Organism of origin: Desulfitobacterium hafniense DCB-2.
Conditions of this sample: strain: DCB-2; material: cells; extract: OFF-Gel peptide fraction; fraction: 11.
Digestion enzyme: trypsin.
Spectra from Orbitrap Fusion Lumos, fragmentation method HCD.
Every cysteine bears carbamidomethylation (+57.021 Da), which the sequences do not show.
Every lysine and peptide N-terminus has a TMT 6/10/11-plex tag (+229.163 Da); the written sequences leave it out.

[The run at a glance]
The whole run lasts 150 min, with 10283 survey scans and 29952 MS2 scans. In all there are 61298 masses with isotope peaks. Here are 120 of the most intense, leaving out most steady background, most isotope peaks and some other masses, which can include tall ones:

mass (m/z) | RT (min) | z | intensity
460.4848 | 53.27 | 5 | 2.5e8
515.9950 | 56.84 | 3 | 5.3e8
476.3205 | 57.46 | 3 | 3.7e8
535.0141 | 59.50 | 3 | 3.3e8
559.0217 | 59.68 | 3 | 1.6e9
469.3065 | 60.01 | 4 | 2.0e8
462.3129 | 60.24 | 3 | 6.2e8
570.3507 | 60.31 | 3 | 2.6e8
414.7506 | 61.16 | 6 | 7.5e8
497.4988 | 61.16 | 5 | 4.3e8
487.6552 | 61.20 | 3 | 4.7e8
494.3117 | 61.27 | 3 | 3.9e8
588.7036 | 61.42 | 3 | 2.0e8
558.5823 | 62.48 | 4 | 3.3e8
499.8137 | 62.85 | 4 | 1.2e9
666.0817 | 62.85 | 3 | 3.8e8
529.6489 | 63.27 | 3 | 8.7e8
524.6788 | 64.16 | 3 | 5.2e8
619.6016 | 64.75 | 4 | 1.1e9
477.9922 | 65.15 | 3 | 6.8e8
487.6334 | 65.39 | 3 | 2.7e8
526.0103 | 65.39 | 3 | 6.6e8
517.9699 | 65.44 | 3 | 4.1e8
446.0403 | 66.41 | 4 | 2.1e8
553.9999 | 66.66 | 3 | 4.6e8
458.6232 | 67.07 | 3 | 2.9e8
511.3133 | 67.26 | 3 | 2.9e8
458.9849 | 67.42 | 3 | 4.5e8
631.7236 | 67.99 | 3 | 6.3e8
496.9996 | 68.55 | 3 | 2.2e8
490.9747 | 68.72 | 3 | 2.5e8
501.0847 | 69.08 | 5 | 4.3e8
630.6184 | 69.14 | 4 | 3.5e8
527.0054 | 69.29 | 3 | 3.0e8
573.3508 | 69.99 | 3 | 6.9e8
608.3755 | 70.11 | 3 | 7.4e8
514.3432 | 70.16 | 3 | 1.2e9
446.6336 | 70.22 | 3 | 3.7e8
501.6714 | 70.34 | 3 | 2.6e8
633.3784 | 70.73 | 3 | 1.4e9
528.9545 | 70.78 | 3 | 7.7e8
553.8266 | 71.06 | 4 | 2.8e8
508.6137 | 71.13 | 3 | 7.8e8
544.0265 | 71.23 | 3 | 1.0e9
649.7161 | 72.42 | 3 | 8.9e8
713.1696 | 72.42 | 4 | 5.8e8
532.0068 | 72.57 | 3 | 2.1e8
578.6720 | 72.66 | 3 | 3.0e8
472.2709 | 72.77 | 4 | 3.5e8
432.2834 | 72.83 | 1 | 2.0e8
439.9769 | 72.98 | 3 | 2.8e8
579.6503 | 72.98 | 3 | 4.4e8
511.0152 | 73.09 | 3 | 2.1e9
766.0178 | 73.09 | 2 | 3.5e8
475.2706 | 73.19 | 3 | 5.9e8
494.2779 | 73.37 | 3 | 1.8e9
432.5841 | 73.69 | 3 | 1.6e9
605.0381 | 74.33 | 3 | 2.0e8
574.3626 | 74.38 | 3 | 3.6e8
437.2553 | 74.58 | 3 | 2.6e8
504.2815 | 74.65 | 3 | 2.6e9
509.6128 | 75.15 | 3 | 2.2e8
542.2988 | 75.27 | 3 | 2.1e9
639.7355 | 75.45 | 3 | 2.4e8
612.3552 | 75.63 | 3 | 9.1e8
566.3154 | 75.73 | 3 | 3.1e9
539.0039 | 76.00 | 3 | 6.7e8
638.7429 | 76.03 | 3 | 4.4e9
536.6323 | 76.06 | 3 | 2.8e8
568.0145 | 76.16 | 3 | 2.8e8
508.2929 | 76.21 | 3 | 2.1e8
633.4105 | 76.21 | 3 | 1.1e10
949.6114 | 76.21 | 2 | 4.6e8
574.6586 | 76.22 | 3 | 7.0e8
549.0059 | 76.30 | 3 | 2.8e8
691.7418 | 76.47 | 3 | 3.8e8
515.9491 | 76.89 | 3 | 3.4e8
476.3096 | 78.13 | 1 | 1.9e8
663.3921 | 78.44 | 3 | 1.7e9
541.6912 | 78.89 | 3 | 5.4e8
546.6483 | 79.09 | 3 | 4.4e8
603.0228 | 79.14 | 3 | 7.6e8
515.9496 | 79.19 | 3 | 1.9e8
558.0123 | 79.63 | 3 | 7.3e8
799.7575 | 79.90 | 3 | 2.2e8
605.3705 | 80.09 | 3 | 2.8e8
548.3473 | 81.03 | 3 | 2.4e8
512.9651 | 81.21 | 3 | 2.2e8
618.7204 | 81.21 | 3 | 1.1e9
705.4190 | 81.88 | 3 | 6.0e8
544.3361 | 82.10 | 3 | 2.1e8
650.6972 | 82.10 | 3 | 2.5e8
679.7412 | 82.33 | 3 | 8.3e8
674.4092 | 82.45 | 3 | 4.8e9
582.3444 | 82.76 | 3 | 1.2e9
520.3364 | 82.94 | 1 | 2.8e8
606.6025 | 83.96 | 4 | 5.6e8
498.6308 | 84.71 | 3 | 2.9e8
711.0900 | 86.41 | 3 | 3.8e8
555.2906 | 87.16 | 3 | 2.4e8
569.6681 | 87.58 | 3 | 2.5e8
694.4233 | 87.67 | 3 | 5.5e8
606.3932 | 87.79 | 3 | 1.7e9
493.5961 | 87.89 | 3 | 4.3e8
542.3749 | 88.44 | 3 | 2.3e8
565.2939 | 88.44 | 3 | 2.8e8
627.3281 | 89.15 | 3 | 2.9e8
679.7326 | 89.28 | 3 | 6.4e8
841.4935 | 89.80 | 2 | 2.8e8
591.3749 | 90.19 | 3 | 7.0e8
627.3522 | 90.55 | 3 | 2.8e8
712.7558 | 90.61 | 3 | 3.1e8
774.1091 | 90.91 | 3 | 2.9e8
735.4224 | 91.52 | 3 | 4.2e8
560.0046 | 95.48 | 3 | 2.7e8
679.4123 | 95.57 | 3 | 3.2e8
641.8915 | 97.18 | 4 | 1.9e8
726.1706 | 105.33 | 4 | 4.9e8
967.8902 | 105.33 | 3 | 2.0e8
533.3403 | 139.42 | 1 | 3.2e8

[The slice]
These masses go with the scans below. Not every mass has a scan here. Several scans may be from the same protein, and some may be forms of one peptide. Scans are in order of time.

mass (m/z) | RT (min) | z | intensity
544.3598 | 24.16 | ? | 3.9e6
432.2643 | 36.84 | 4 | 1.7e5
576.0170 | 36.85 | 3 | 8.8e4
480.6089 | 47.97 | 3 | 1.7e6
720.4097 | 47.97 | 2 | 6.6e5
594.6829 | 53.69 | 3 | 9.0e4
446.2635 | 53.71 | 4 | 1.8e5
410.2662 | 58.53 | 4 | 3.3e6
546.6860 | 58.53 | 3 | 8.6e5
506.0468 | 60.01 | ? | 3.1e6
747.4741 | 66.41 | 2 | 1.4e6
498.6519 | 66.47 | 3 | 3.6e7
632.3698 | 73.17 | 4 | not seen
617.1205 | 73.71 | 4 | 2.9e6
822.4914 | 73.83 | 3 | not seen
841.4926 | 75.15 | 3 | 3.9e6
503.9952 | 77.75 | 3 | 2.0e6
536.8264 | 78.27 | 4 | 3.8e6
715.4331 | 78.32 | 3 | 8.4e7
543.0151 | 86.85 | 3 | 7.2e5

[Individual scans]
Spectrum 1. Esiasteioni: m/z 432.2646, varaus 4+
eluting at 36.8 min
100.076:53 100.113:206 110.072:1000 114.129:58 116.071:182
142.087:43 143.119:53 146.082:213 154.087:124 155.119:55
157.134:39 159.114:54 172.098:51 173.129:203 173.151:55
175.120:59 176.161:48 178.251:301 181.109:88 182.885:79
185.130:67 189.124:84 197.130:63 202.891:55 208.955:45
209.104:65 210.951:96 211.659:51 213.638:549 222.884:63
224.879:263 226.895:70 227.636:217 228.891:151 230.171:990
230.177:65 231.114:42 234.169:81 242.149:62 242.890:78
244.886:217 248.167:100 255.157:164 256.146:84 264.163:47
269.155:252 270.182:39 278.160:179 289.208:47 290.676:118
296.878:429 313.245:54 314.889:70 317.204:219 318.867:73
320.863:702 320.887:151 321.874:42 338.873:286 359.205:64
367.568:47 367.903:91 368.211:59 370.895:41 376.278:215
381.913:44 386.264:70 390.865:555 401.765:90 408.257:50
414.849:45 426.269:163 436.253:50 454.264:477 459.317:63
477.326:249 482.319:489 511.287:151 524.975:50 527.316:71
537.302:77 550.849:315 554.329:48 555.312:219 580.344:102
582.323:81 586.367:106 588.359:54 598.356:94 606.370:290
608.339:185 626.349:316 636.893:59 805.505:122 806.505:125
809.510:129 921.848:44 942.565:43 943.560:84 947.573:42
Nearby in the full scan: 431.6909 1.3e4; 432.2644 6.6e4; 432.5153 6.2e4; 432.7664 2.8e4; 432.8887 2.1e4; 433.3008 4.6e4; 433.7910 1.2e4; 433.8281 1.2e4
Peak assignments:
* 376.278 = y1
* 477.326 = y2
* 606.370 = y3
* 482.319 = y4++
* 550.849 = y5++
* 367.568 = y5+++
* 586.367 = y6++
* 636.893 = y7++
* 317.204 = b1
* 454.264 = b2
* 227.636 = b2++
* 555.312 = b3
* 278.160 = b3++
* 626.349 = b4
* 459.317 = y2-H2O
* 588.359 = y3-H2O
* 436.253 = b2-H2O
* 537.302 = b3-H2O
* 269.155 = b3-H2O++
* 608.339 = b4-H2O
* 289.208 = a1
* 426.269 = a2
* 527.316 = a3
* 598.356 = a4
* 110.072 = imm(H)
* 230.171 = tag ion
Putative peptide: SHTAHKETK
Assignment confidence: almost certain
Protein: Large ribosomal subunit protein bL33 (rpmG, Q250Q1)

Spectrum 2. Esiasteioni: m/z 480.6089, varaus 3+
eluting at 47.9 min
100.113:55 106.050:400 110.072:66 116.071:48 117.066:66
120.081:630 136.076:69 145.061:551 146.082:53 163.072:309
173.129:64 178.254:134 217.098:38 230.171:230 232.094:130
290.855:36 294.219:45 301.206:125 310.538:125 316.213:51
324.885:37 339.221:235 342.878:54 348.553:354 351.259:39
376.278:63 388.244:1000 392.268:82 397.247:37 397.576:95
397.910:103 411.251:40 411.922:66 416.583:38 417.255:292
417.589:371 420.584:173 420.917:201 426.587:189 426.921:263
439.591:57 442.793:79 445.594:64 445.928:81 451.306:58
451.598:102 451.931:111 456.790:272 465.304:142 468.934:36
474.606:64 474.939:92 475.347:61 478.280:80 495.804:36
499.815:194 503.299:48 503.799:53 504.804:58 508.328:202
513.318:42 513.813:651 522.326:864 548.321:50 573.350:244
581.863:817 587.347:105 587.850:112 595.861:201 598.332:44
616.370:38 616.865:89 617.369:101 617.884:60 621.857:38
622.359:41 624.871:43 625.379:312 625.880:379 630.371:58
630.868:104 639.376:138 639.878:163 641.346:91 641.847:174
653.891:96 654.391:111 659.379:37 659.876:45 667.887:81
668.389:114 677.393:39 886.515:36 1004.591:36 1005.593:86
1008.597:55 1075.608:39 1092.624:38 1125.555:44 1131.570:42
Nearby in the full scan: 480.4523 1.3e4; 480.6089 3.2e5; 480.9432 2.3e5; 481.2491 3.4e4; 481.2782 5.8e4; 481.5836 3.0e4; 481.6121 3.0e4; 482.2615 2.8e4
Peak assignments:
* 106.050 = y1
* 163.072 = y2
* 294.219 = b1++
* 465.304 = b4++
* 522.326 = b5++
* 595.861 = b6++
* 639.376 = b7++
* 667.887 = b8++
* 145.061 = y2-H2O
* 232.094 = y3-H2O
* 392.268 = b3-NH3++
* 456.790 = b4-NH3++
* 513.318 = b5-H2O++
* 513.813 = b5-NH3++
* 587.347 = b6-NH3++
* 630.371 = b7-H2O++
* 630.868 = b7-NH3++
* 659.379 = b8-NH3++
* 474.606 = prec-H2O+++
* 120.081 = imm(F)
* 230.171 = tag ion
* 474.939 = prec-H2O+++ 13C
* 587.850 = b6-NH3++ 13C
* 639.878 = b7++ 13C
* 659.876 = b8-NH3++ 13C
* 668.389 = b8++ 13C
Putative peptide: KRGENFSGS
Assignment confidence: highly likely
Protein: Dihydropteroate synthase (Dhaf_0151, B8FZD6)

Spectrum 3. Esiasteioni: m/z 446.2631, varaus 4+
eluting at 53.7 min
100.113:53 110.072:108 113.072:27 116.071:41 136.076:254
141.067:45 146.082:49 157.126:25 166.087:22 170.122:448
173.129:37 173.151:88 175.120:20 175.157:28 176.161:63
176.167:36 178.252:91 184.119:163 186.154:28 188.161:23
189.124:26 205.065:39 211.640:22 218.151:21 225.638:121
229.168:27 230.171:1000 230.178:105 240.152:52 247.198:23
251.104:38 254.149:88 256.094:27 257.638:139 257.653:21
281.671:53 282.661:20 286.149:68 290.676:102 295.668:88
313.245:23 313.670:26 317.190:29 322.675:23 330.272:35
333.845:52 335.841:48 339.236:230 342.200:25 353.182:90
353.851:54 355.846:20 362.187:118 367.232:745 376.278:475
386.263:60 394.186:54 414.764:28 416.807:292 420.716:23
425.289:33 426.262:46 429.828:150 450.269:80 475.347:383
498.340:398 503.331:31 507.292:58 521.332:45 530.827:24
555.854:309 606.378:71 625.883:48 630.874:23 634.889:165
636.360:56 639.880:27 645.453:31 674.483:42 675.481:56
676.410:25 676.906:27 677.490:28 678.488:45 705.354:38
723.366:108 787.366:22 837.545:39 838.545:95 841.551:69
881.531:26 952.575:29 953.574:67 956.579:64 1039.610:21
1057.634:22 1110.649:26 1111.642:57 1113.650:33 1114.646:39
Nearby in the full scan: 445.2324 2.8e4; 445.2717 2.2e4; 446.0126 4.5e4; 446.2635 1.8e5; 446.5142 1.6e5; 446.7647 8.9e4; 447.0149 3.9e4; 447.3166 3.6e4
Peak assignments:
* 376.278 = y1
* 475.347 = y2
* 416.807 = y3++
* 498.340 = y4++
* 555.854 = y5++
* 606.378 = y6++
* 634.889 = y7++
* 367.232 = b1
* 184.119 = b1++
* 257.638 = b2++
* 286.149 = b3++
* 787.366 = b5
* 394.186 = b5++
* 625.883 = y7-H2O++
* 450.269 = b2-CH4SO
* 507.292 = b3-CH4SO
* 723.366 = b5-CH4SO
* 339.236 = a1
* 205.065 = int. M(+15.99)G
* 521.332 = int. YK
* 636.360 = int. DYK
* 110.072 = imm(H)
* 136.076 = imm(Y)
* 230.171 = tag ion
Putative peptide: HM(+15.99)GTDYKVK
Assignment confidence: almost certain
Protein: Chaperone protein DnaK (dnaK, B8FUN4)

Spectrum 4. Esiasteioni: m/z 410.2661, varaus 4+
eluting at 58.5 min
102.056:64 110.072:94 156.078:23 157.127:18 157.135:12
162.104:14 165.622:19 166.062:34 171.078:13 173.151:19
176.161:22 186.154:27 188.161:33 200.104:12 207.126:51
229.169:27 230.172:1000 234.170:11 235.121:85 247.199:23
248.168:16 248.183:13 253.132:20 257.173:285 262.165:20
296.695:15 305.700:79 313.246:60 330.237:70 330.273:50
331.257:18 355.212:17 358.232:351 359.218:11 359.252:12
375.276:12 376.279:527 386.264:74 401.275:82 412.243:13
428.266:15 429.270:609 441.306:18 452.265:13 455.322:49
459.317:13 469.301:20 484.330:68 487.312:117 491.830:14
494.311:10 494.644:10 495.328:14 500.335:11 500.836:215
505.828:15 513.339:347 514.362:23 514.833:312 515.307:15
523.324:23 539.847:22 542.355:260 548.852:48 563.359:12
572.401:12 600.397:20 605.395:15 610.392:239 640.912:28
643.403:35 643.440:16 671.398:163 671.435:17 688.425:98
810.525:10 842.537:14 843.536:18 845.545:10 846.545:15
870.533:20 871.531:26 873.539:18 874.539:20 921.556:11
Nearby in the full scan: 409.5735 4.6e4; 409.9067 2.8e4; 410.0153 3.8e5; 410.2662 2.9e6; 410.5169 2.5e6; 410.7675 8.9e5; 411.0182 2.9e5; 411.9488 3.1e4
Peak assignments:
* 376.279 = y1
* 513.339 = y2
* 257.173 = y2++
* 610.392 = y3
* 305.700 = y3++
* 484.330 = y4++
* 548.852 = y5++
* 605.395 = y6++
* 640.912 = y7++
* 358.232 = b1
* 429.270 = b2
* 542.355 = b3
* 671.398 = b4
* 514.833 = b5++
* 563.359 = b6++
* 359.252 = y1-NH3
* 495.328 = y2-H2O
* 539.847 = y5-H2O++
* 412.243 = b2-NH3
* 505.828 = b5-H2O++
* 330.237 = a1
* 401.275 = a2
* 514.362 = a3
* 643.403 = a4
* 207.126 = int. PH-CO
* 235.121 = int. PH
* 455.322 = int. KP
* 459.317 = int. EK-CO
* 469.301 = int. EK-H2O
* 487.312 = int. EK
* 600.397 = int. LEK
* 671.435 = int. ALEK
* 102.056 = imm(E)
* 110.072 = imm(H)
* 230.172 = tag ion
Putative peptide: QALEKPHK
Assignment confidence: almost certain
Protein: 2-succinylbenzoate--CoA ligase (menE, B8FTZ1)

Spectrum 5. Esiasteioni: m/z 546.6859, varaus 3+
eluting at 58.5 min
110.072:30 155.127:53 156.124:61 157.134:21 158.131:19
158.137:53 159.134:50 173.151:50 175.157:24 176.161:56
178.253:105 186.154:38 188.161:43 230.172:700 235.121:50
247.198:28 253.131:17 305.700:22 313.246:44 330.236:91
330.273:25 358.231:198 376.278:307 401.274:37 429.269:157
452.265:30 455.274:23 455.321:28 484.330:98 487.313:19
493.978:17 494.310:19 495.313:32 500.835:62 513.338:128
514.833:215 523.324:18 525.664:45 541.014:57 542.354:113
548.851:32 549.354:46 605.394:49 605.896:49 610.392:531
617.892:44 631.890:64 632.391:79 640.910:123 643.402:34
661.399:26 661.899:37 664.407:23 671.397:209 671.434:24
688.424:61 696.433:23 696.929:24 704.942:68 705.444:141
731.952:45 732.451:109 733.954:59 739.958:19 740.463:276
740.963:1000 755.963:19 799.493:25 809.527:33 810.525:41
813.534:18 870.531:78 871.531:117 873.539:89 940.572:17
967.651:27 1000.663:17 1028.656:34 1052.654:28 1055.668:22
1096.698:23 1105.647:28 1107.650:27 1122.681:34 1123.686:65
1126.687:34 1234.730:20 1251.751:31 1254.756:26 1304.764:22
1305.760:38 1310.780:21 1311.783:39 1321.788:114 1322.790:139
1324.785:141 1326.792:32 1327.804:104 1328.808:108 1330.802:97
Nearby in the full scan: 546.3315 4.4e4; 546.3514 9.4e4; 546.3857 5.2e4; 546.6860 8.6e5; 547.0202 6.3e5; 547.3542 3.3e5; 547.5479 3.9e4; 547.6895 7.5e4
Same neutral mass as scan 4, at another charge and at about the same time. The peaks in common include scan 4's y1, y2, y3, y3++, y4++, y5++, y6++ and y7++.
Peak assignments:
* 376.278 = y1
* 513.338 = y2
* 610.392 = y3
* 305.700 = y3++
* 967.651 = y4
* 484.330 = y4++
* 1096.698 = y5
* 548.851 = y5++
* 605.394 = y6++
* 640.910 = y7++
* 358.231 = b1
* 429.269 = b2
* 542.354 = b3
* 671.397 = b4
* 1028.656 = b5
* 514.833 = b5++
* 631.890 = b7++
* 330.236 = a1
* 401.274 = a2
* 643.402 = a4
* 1000.663 = a5
* 541.014 = prec-NH3+++
* 671.434 = int. ALEK
* 110.072 = imm(H)
* 230.172 = tag ion
* 605.896 = y6++ 13C
* 632.391 = b7++ 13C
Putative peptide: QALEKPHK
Assignment confidence: almost certain
Protein: 2-succinylbenzoate--CoA ligase (menE, B8FTZ1)

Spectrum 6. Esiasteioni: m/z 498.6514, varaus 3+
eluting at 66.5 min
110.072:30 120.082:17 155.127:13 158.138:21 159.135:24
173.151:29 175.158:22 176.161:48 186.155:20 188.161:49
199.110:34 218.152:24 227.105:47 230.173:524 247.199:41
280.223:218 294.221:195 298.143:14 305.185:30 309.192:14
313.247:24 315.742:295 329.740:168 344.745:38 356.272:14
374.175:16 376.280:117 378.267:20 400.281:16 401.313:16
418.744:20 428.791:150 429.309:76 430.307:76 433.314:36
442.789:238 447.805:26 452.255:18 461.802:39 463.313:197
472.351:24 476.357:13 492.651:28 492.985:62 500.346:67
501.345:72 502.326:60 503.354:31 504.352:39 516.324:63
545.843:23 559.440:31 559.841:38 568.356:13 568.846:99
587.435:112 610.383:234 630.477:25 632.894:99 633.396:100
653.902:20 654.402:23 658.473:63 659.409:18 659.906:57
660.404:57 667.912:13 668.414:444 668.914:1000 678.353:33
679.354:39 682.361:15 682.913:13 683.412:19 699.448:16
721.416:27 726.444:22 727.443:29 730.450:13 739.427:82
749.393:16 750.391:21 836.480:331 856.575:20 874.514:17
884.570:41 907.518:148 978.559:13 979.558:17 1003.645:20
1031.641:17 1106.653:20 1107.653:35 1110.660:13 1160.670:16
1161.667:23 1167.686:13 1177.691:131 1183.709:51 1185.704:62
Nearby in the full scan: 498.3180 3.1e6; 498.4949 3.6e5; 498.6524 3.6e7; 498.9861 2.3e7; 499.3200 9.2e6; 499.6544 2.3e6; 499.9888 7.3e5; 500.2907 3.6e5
Peak assignments:
* 376.280 = y1
* 463.313 = y2
* 610.383 = y3
* 739.427 = y4
* 836.480 = y5
* 418.744 = y5++
* 907.518 = y6
* 587.435 = b1
* 294.221 = b1++
* 658.473 = b2
* 329.740 = b2++
* 378.267 = b3++
* 884.570 = b4
* 442.789 = b4++
* 1031.641 = b5
* 516.324 = b5++
* 559.841 = b6++
* 721.416 = y4-H2O
* 559.440 = a1
* 630.477 = a2
* 856.575 = a4
* 1003.645 = a5
* 492.651 = prec-H2O+++
* 298.143 = int. APQ(+0.98)
* 374.175 = int. PQ(+0.98)F
* 120.082 = imm(F)
* 230.173 = tag ion
Putative peptide: KAPQ(+0.98)FSK
Assignment confidence: almost certain
Protein: Small ribosomal subunit protein uS9 (rpsI, B8FW05)

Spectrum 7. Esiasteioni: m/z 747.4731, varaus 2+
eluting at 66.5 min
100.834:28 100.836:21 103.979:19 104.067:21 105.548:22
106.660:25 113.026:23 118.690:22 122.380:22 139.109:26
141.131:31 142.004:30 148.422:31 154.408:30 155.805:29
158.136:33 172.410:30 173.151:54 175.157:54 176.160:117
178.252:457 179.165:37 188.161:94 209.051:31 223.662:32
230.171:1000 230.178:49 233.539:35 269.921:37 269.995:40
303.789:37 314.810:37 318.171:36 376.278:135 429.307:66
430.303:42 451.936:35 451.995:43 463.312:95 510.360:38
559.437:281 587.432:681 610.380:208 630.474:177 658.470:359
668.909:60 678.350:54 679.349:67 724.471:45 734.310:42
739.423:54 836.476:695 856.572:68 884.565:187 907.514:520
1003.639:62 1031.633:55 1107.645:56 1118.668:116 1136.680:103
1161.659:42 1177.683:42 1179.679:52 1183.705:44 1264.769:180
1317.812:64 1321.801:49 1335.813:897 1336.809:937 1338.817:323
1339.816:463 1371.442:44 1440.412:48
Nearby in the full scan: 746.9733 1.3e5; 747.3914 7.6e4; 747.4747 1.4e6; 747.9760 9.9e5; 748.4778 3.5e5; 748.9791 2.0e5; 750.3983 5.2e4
Same neutral mass as scan 6, at another charge and at about the same time. Recurring here: scan 6's b4, b5, y1, y2, y3, y4, y5 and y6.
Peak assignments:
* 376.278 = y1
* 463.312 = y2
* 610.380 = y3
* 739.423 = y4
* 836.476 = y5
* 907.514 = y6
* 587.432 = b1
* 658.470 = b2
* 884.565 = b4
* 1031.633 = b5
* 1118.668 = b6
* 559.437 = a1
* 630.474 = a2
* 856.572 = a4
* 1003.639 = a5
* 230.171 = tag ion
Putative peptide: KAPQ(+0.98)FSK
Assignment confidence: almost certain
Protein: Small ribosomal subunit protein uS9 (rpsI, B8FW05)

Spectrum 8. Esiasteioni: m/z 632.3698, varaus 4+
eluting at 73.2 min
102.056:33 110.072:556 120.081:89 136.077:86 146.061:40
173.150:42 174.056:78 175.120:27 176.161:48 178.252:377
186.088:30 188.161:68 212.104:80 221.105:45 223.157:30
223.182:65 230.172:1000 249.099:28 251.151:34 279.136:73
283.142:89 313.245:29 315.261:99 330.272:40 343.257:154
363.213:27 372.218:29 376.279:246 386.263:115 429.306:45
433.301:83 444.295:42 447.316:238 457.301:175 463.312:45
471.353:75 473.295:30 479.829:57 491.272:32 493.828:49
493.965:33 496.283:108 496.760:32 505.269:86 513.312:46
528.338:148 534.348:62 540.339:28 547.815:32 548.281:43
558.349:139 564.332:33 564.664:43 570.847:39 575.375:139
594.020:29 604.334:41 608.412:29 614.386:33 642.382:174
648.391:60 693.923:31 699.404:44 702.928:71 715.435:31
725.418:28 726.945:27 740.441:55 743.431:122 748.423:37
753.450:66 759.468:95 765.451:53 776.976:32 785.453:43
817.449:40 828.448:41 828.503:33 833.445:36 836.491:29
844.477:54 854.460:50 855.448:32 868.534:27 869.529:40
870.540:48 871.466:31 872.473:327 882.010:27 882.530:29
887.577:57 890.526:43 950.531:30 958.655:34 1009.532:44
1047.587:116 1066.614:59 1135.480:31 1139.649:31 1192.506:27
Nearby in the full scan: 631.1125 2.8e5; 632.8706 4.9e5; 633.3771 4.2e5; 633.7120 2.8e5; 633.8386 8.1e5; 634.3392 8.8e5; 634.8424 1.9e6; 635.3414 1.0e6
Peak assignments:
* 376.279 = y1
* 447.316 = y2
* 575.375 = y3
* 765.451 = y4
* 836.491 = y5
* 950.531 = y6
* 1047.587 = y7
* 702.928 = y8++
* 759.468 = y9++
* 343.257 = b1
* 457.301 = b2
* 528.338 = b3
* 642.382 = b4
* 743.431 = b5
* 872.473 = b6
* 1009.532 = b7
* 505.269 = b7++
* 740.441 = b9++
* 493.965 = b9+++
* 564.332 = b11+++
* 558.349 = y3-NH3
* 748.423 = y4-NH3
* 725.418 = b5-H2O
* 854.460 = b6-H2O
* 855.448 = b6-NH3
* 496.760 = b7-NH3++
* 315.261 = a1
* 429.306 = a2
* 614.386 = a4
* 715.435 = a5
* 844.477 = a6
* 186.088 = int. NA
* 212.104 = int. PN
* 223.157 = int. HL-CO
* 251.151 = int. HL
* 283.142 = int. PNA
* 471.353 = int. LK
* 608.412 = int. HLK
* 102.056 = imm(E)
* 110.072 = imm(H)
* 230.172 = tag ion
* 564.664 = b11+++ 13C
Putative peptide: INANTEHLKPNAW(+3.99)QAK
Assignment confidence: highly likely
Protein: Rhodanese domain protein (Dhaf_1225, B8G167)

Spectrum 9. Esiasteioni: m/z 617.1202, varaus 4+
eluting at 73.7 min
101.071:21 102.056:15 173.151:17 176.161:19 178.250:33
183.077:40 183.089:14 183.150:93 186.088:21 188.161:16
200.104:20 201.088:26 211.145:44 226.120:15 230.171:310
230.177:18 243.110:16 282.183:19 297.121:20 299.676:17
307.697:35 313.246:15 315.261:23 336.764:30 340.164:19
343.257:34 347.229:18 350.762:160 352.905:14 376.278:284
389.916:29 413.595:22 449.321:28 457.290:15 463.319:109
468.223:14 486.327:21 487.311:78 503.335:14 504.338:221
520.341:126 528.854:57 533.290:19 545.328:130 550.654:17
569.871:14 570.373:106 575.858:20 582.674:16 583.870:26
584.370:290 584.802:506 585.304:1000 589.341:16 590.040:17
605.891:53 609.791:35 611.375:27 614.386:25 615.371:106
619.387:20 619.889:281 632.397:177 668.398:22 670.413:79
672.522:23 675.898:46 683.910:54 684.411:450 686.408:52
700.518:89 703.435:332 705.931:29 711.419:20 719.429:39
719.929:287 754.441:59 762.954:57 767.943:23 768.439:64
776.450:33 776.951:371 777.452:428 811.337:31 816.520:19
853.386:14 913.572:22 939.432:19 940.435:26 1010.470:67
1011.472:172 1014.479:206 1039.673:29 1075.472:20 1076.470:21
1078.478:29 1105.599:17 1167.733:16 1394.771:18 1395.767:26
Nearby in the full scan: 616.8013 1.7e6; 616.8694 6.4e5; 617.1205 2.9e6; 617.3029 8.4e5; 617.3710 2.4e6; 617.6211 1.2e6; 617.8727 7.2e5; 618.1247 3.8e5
Peak assignments:
* 376.278 = y1
* 504.338 = y2
* 632.397 = y3
* 703.435 = y4
* 816.520 = y5
* 913.572 = y6
* 457.290 = y6++
* 343.257 = b1
* 700.518 = b2
* 350.762 = b2++
* 463.319 = b4++
* 1039.673 = b5
* 520.341 = b5++
* 1167.733 = b6
* 584.370 = b6++
* 619.889 = b7++
* 684.411 = b8++
* 719.929 = b9++
* 776.951 = b10++
* 486.327 = y2-H2O
* 487.311 = y2-NH3
* 614.386 = y3-H2O
* 615.371 = y3-NH3
* 686.408 = y4-NH3
* 575.858 = b6-NH3++
* 611.375 = b7-NH3++
* 675.898 = b8-NH3++
* 711.419 = b9-NH3++
* 767.943 = b10-H2O++
* 768.439 = b10-NH3++
* 315.261 = a1
* 672.522 = a2
* 183.077 = int. AE-H2O
* 183.150 = int. PL-CO
* 186.088 = int. AN
* 200.104 = int. QA
* 201.088 = int. AE
* 211.145 = int. PL
* 226.120 = int. PQ
* 243.110 = int. QN
* 282.183 = int. PLA
* 340.164 = int. PQN
* 468.223 = int. PQNQ
* 101.071 = imm(Q)
* 102.056 = imm(E)
* 230.171 = tag ion
* 777.452 = b10++ 13C
Putative peptide: LKPQNQAEANPLAQQK
Assignment confidence: almost certain
Protein: Flagellar hook-length control protein (Dhaf_4126, B8FTP3)

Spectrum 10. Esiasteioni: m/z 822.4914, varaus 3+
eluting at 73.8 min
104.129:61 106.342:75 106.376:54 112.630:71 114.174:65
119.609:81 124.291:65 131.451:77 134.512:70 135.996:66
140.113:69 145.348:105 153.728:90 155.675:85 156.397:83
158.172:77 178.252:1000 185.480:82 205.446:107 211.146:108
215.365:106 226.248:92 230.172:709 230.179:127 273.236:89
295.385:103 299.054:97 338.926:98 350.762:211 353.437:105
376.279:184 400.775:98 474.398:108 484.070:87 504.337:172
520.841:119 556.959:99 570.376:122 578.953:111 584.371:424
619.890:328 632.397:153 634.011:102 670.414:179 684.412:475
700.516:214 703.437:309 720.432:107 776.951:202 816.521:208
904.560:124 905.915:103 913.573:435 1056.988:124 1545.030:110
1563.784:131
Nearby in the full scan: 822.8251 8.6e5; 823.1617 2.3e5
The same neutral mass as scan 9, at another charge and at about the same time. The peaks in common include scan 9's b8++, b10++, y1, y2, y3, y4, y5 and y6.
Peak assignments:
* 376.279 = y1
* 504.337 = y2
* 632.397 = y3
* 703.437 = y4
* 816.521 = y5
* 913.573 = y6
* 700.516 = b2
* 350.762 = b2++
* 584.371 = b6++
* 619.890 = b7++
* 684.412 = b8++
* 776.951 = b10++
* 230.172 = tag ion
Putative peptide: LKPQNQAEANPLAQQK
Assignment confidence: almost certain
Protein: Flagellar hook-length control protein (Dhaf_4126, B8FTP3)

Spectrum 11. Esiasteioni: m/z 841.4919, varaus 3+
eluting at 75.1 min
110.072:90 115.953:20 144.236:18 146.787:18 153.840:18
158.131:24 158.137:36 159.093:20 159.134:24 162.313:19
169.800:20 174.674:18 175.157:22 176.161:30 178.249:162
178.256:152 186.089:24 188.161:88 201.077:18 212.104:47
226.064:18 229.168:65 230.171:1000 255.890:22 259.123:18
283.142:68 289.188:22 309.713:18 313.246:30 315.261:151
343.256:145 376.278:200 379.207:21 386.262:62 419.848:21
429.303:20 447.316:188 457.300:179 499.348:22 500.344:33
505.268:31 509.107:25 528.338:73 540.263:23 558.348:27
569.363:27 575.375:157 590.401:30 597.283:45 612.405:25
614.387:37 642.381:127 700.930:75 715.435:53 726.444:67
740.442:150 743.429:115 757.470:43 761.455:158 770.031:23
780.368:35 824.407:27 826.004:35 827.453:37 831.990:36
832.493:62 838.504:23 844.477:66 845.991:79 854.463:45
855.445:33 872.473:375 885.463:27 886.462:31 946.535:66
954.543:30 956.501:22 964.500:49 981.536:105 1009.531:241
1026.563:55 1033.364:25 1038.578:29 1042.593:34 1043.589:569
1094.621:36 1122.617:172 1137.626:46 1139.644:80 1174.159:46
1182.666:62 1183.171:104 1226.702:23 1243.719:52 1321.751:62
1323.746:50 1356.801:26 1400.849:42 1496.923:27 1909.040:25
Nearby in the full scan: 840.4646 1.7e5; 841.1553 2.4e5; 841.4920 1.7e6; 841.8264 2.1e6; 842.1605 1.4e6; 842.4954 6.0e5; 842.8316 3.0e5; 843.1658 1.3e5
Against scan 8, the neutral mass is about 4.00 Da lighter. Recurring here: that scan's b5, b6, b7, b7++, b9++, y1, y2 and y3. Moved by the same mass, divided by the ion's charge: scan 8's y4 to 761.455, y5 to 832.493, y6 to 946.535, y7 to 1043.589, y8++ to 700.930.
Peak assignments:
* 376.278 = y1
* 447.316 = y2
* 575.375 = y3
* 761.455 = y4
* 832.493 = y5
* 946.535 = y6
* 1043.589 = y7
* 1400.849 = y8
* 700.930 = y8++
* 757.470 = y9++
* 826.004 = y10++
* 343.256 = b1
* 457.300 = b2
* 528.338 = b3
* 642.381 = b4
* 743.429 = b5
* 872.473 = b6
* 1009.531 = b7
* 505.268 = b7++
* 1122.617 = b8
* 740.442 = b9++
* 845.991 = b11++
* 1038.578 = b14++
* 558.348 = y3-NH3
* 1026.563 = y7-NH3
* 854.463 = b6-H2O
* 855.445 = b6-NH3
* 315.261 = a1
* 429.303 = a2
* 500.344 = a3
* 614.387 = a4
* 715.435 = a5
* 844.477 = a6
* 981.536 = a7
* 1094.621 = a8
* 186.089 = int. NA
* 212.104 = int. PN
* 283.142 = int. PNA
* 569.363 = int. KPN
* 597.283 = int. PNAWQ
* 110.072 = imm(H)
* 159.093 = imm(W)
* 230.171 = tag ion
Putative peptide: INANTEHLKPNAWQAK
Assignment confidence: almost certain
Protein: Rhodanese domain protein (Dhaf_1225, B8G167)

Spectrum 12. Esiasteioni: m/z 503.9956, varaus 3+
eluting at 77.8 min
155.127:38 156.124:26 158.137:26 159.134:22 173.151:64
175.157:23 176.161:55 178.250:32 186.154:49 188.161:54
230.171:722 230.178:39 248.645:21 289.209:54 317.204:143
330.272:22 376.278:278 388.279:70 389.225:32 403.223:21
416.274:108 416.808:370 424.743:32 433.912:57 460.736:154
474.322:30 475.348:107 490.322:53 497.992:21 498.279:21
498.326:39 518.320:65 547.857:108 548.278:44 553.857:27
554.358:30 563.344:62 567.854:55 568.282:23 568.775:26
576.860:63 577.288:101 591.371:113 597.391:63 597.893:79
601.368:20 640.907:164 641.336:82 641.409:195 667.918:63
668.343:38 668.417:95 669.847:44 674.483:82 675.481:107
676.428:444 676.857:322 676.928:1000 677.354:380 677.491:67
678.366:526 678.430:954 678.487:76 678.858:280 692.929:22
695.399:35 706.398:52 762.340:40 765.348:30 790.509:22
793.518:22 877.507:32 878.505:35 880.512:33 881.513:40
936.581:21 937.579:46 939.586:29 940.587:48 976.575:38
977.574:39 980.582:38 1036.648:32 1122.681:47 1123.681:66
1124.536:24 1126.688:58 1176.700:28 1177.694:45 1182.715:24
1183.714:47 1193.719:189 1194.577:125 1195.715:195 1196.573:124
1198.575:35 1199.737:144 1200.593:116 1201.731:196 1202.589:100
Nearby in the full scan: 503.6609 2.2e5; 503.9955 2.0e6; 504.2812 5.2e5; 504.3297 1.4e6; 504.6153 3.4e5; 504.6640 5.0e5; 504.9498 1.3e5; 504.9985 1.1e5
Peak assignments:
* 376.278 = y1
* 475.348 = y2
* 416.808 = y3++
* 474.322 = y4++
* 547.857 = y5++
* 597.391 = y6++
* 317.204 = b1
* 416.274 = b2
* 563.344 = b3
* 678.366 = b4
* 518.320 = b5++
* 567.854 = b6++
* 289.209 = a1
* 388.279 = a2
* 497.992 = prec-H2O+++
* 230.171 = tag ion
* 597.893 = y6++ 13C
Putative peptide: SVFDKVK
Assignment confidence: almost certain
Protein: Acyl carrier protein (acpP, B8FRS2)

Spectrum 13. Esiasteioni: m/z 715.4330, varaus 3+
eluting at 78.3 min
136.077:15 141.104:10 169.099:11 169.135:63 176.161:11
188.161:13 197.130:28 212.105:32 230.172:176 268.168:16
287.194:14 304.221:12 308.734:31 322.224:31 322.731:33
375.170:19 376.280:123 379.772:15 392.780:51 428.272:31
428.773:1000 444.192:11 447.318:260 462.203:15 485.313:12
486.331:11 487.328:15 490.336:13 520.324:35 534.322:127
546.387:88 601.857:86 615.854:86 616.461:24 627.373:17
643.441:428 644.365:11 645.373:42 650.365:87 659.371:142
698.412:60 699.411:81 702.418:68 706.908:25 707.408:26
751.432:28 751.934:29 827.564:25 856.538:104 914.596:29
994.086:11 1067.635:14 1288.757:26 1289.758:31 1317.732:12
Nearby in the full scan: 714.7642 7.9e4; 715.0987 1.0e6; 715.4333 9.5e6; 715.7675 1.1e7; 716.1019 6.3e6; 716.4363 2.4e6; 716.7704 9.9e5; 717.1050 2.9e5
Peak assignments:
* 376.280 = y1
* 447.318 = y2
* 546.387 = y3
* 643.441 = y4
* 322.224 = y4++
* 827.564 = y6
* 914.596 = y7
* 1288.757 = y10
* 287.194 = b1
* 322.731 = b2++
* 856.538 = b4
* 428.773 = b4++
* 1067.635 = b6
* 534.322 = b6++
* 615.854 = b7++
* 1317.732 = b8
* 659.371 = b8++
* 751.432 = b10++
* 650.365 = b8-H2O++
* 706.908 = b9-H2O++
* 616.461 = a2
* 141.104 = int. AP-CO
* 169.099 = int. AP
* 169.135 = int. PV-CO
* 197.130 = int. PV
* 212.105 = int. PN
* 268.168 = int. APV
* 375.170 = int. PNY
* 462.203 = int. PNYS
* 136.077 = imm(Y)
* 230.172 = tag ion
* 707.408 = b9-H2O++ 13C
* 751.934 = b10++ 13C
* 1289.758 = y10 13C
Putative peptide: GKPDPNYSLAPVAK
Assignment confidence: almost certain
Protein: Phosphoglycerate kinase (pgk, B8FXW2)

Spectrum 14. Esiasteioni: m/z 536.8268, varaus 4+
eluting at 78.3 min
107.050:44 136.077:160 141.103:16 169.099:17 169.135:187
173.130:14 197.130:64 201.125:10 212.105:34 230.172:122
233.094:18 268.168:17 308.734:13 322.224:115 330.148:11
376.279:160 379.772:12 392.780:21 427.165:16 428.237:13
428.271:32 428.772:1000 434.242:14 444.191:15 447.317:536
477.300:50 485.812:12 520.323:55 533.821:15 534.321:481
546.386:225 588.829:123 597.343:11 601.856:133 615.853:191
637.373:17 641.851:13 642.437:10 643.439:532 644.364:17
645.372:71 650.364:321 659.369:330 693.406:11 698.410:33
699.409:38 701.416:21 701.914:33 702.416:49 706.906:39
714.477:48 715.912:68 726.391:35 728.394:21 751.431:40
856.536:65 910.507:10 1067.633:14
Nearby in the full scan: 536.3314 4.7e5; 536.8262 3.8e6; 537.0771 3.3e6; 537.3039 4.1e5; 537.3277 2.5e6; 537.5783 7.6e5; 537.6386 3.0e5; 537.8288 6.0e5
The same neutral mass as scan 13, in a different charge state and at about the same time. Recurring here: that scan's b7++, b8++, b10++, y1, y2, y3, y4 and y4++.
Peak assignments:
* 376.279 = y1
* 447.317 = y2
* 546.386 = y3
* 643.439 = y4
* 322.224 = y4++
* 714.477 = y5
* 856.536 = b4
* 428.772 = b4++
* 477.300 = b5++
* 1067.633 = b6
* 534.321 = b6++
* 615.853 = b7++
* 659.369 = b8++
* 715.912 = b9++
* 751.431 = b10++
* 650.364 = b8-H2O++
* 706.906 = b9-H2O++
* 141.103 = int. AP-CO
* 169.099 = int. AP
* 169.135 = int. PV-CO
* 173.130 = int. SL-CO
* 197.130 = int. PV
* 201.125 = int. SL
* 212.105 = int. PN
* 268.168 = int. APV
* 136.077 = imm(Y)
* 230.172 = tag ion
Putative peptide: GKPDPNYSLAPVAK
Assignment confidence: almost certain
Protein: Phosphoglycerate kinase (pgk, B8FXW2)

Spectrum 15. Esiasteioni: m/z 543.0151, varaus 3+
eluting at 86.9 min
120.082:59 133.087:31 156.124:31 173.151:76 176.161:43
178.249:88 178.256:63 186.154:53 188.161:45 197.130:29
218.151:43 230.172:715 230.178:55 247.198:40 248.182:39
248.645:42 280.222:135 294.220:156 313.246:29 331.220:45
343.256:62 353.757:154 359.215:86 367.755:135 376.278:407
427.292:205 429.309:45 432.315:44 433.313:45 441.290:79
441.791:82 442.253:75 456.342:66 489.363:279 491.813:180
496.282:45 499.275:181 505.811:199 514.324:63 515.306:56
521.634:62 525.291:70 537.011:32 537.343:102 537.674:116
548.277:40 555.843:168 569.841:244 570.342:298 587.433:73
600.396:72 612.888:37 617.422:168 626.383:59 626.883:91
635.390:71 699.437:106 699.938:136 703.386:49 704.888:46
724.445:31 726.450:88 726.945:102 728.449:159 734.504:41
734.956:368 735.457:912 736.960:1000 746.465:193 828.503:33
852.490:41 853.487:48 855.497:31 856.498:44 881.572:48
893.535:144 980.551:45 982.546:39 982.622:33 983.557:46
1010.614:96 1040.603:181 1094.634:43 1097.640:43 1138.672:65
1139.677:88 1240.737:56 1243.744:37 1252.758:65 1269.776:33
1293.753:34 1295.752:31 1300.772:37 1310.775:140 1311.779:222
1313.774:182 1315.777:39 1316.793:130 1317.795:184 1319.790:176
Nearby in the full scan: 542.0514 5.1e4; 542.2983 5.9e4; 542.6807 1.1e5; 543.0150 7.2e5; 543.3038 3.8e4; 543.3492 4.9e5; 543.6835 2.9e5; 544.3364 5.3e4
Peak assignments:
* 376.278 = y1
* 489.363 = y2
* 617.422 = y3
* 746.465 = y4
* 893.535 = y5
* 1040.603 = y6
* 587.433 = b1
* 294.220 = b1++
* 734.504 = b2
* 367.755 = b2++
* 881.572 = b3
* 441.290 = b3++
* 1010.614 = b4
* 505.811 = b4++
* 1138.672 = b5
* 569.841 = b5++
* 626.383 = b6++
* 600.396 = y3-NH3
* 728.449 = y4-H2O
* 982.622 = a4
* 537.011 = prec-H2O+++
* 537.343 = prec-NH3+++
* 120.082 = imm(F)
* 230.172 = tag ion
* 441.791 = b3++ 13C
* 537.674 = prec-NH3+++ 13C
* 570.342 = b5++ 13C
* 1139.677 = b5 13C
Putative peptide: KFFEQLK
Assignment confidence: almost certain
Protein: Rubrerythrin diiron-binding domain-containing protein (Dhaf_1750, B8FPY2)

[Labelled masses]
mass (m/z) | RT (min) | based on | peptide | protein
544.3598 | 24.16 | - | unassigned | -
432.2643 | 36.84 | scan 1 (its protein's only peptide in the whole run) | SHTAHKETK | rpmG (rests on one peptide)
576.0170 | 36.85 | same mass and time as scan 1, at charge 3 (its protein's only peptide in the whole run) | SHTAHKETK | rpmG (rests on one peptide)
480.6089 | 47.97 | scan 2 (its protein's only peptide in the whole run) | KRGENFSGS | Dihydropteroate synthase (B8FZD6) (rests on one peptide)
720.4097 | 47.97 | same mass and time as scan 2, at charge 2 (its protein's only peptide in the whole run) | KRGENFSGS | Dihydropteroate synthase (B8FZD6) (rests on one peptide)
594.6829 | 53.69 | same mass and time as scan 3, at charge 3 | HM(+15.99)GTDYKVK | dnaK
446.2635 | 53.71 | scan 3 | HM(+15.99)GTDYKVK | dnaK
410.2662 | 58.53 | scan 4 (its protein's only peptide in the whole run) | QALEKPHK | menE (rests on one peptide)
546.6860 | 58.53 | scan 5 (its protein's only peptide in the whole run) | QALEKPHK | menE (rests on one peptide)
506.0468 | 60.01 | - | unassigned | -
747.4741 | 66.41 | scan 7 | KAPQ(+0.98)FSK | rpsI
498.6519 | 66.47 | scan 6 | KAPQ(+0.98)FSK | rpsI
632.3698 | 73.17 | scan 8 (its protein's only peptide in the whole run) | INANTEHLKPNAW(+3.99)QAK | Rhodanese domain protein (B8G167) (rests on one peptide)
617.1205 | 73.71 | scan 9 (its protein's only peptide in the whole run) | LKPQNQAEANPLAQQK | Flagellar hook-length control protein (B8FTP3) (rests on one peptide)
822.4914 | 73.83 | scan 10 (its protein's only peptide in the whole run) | LKPQNQAEANPLAQQK | Flagellar hook-length control protein (B8FTP3) (rests on one peptide)
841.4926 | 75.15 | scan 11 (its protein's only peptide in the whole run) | INANTEHLKPNAWQAK | Rhodanese domain protein (B8G167) (rests on one peptide)
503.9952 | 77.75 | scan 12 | SVFDKVK | acpP
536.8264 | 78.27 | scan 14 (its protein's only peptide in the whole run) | GKPDPNYSLAPVAK | pgk (rests on one peptide)
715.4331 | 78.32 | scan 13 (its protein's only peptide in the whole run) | GKPDPNYSLAPVAK | pgk (rests on one peptide)
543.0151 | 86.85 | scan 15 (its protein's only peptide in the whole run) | KFFEQLK | Rubrerythrin diiron-binding domain-containing protein (B8FPY2) (rests on one peptide)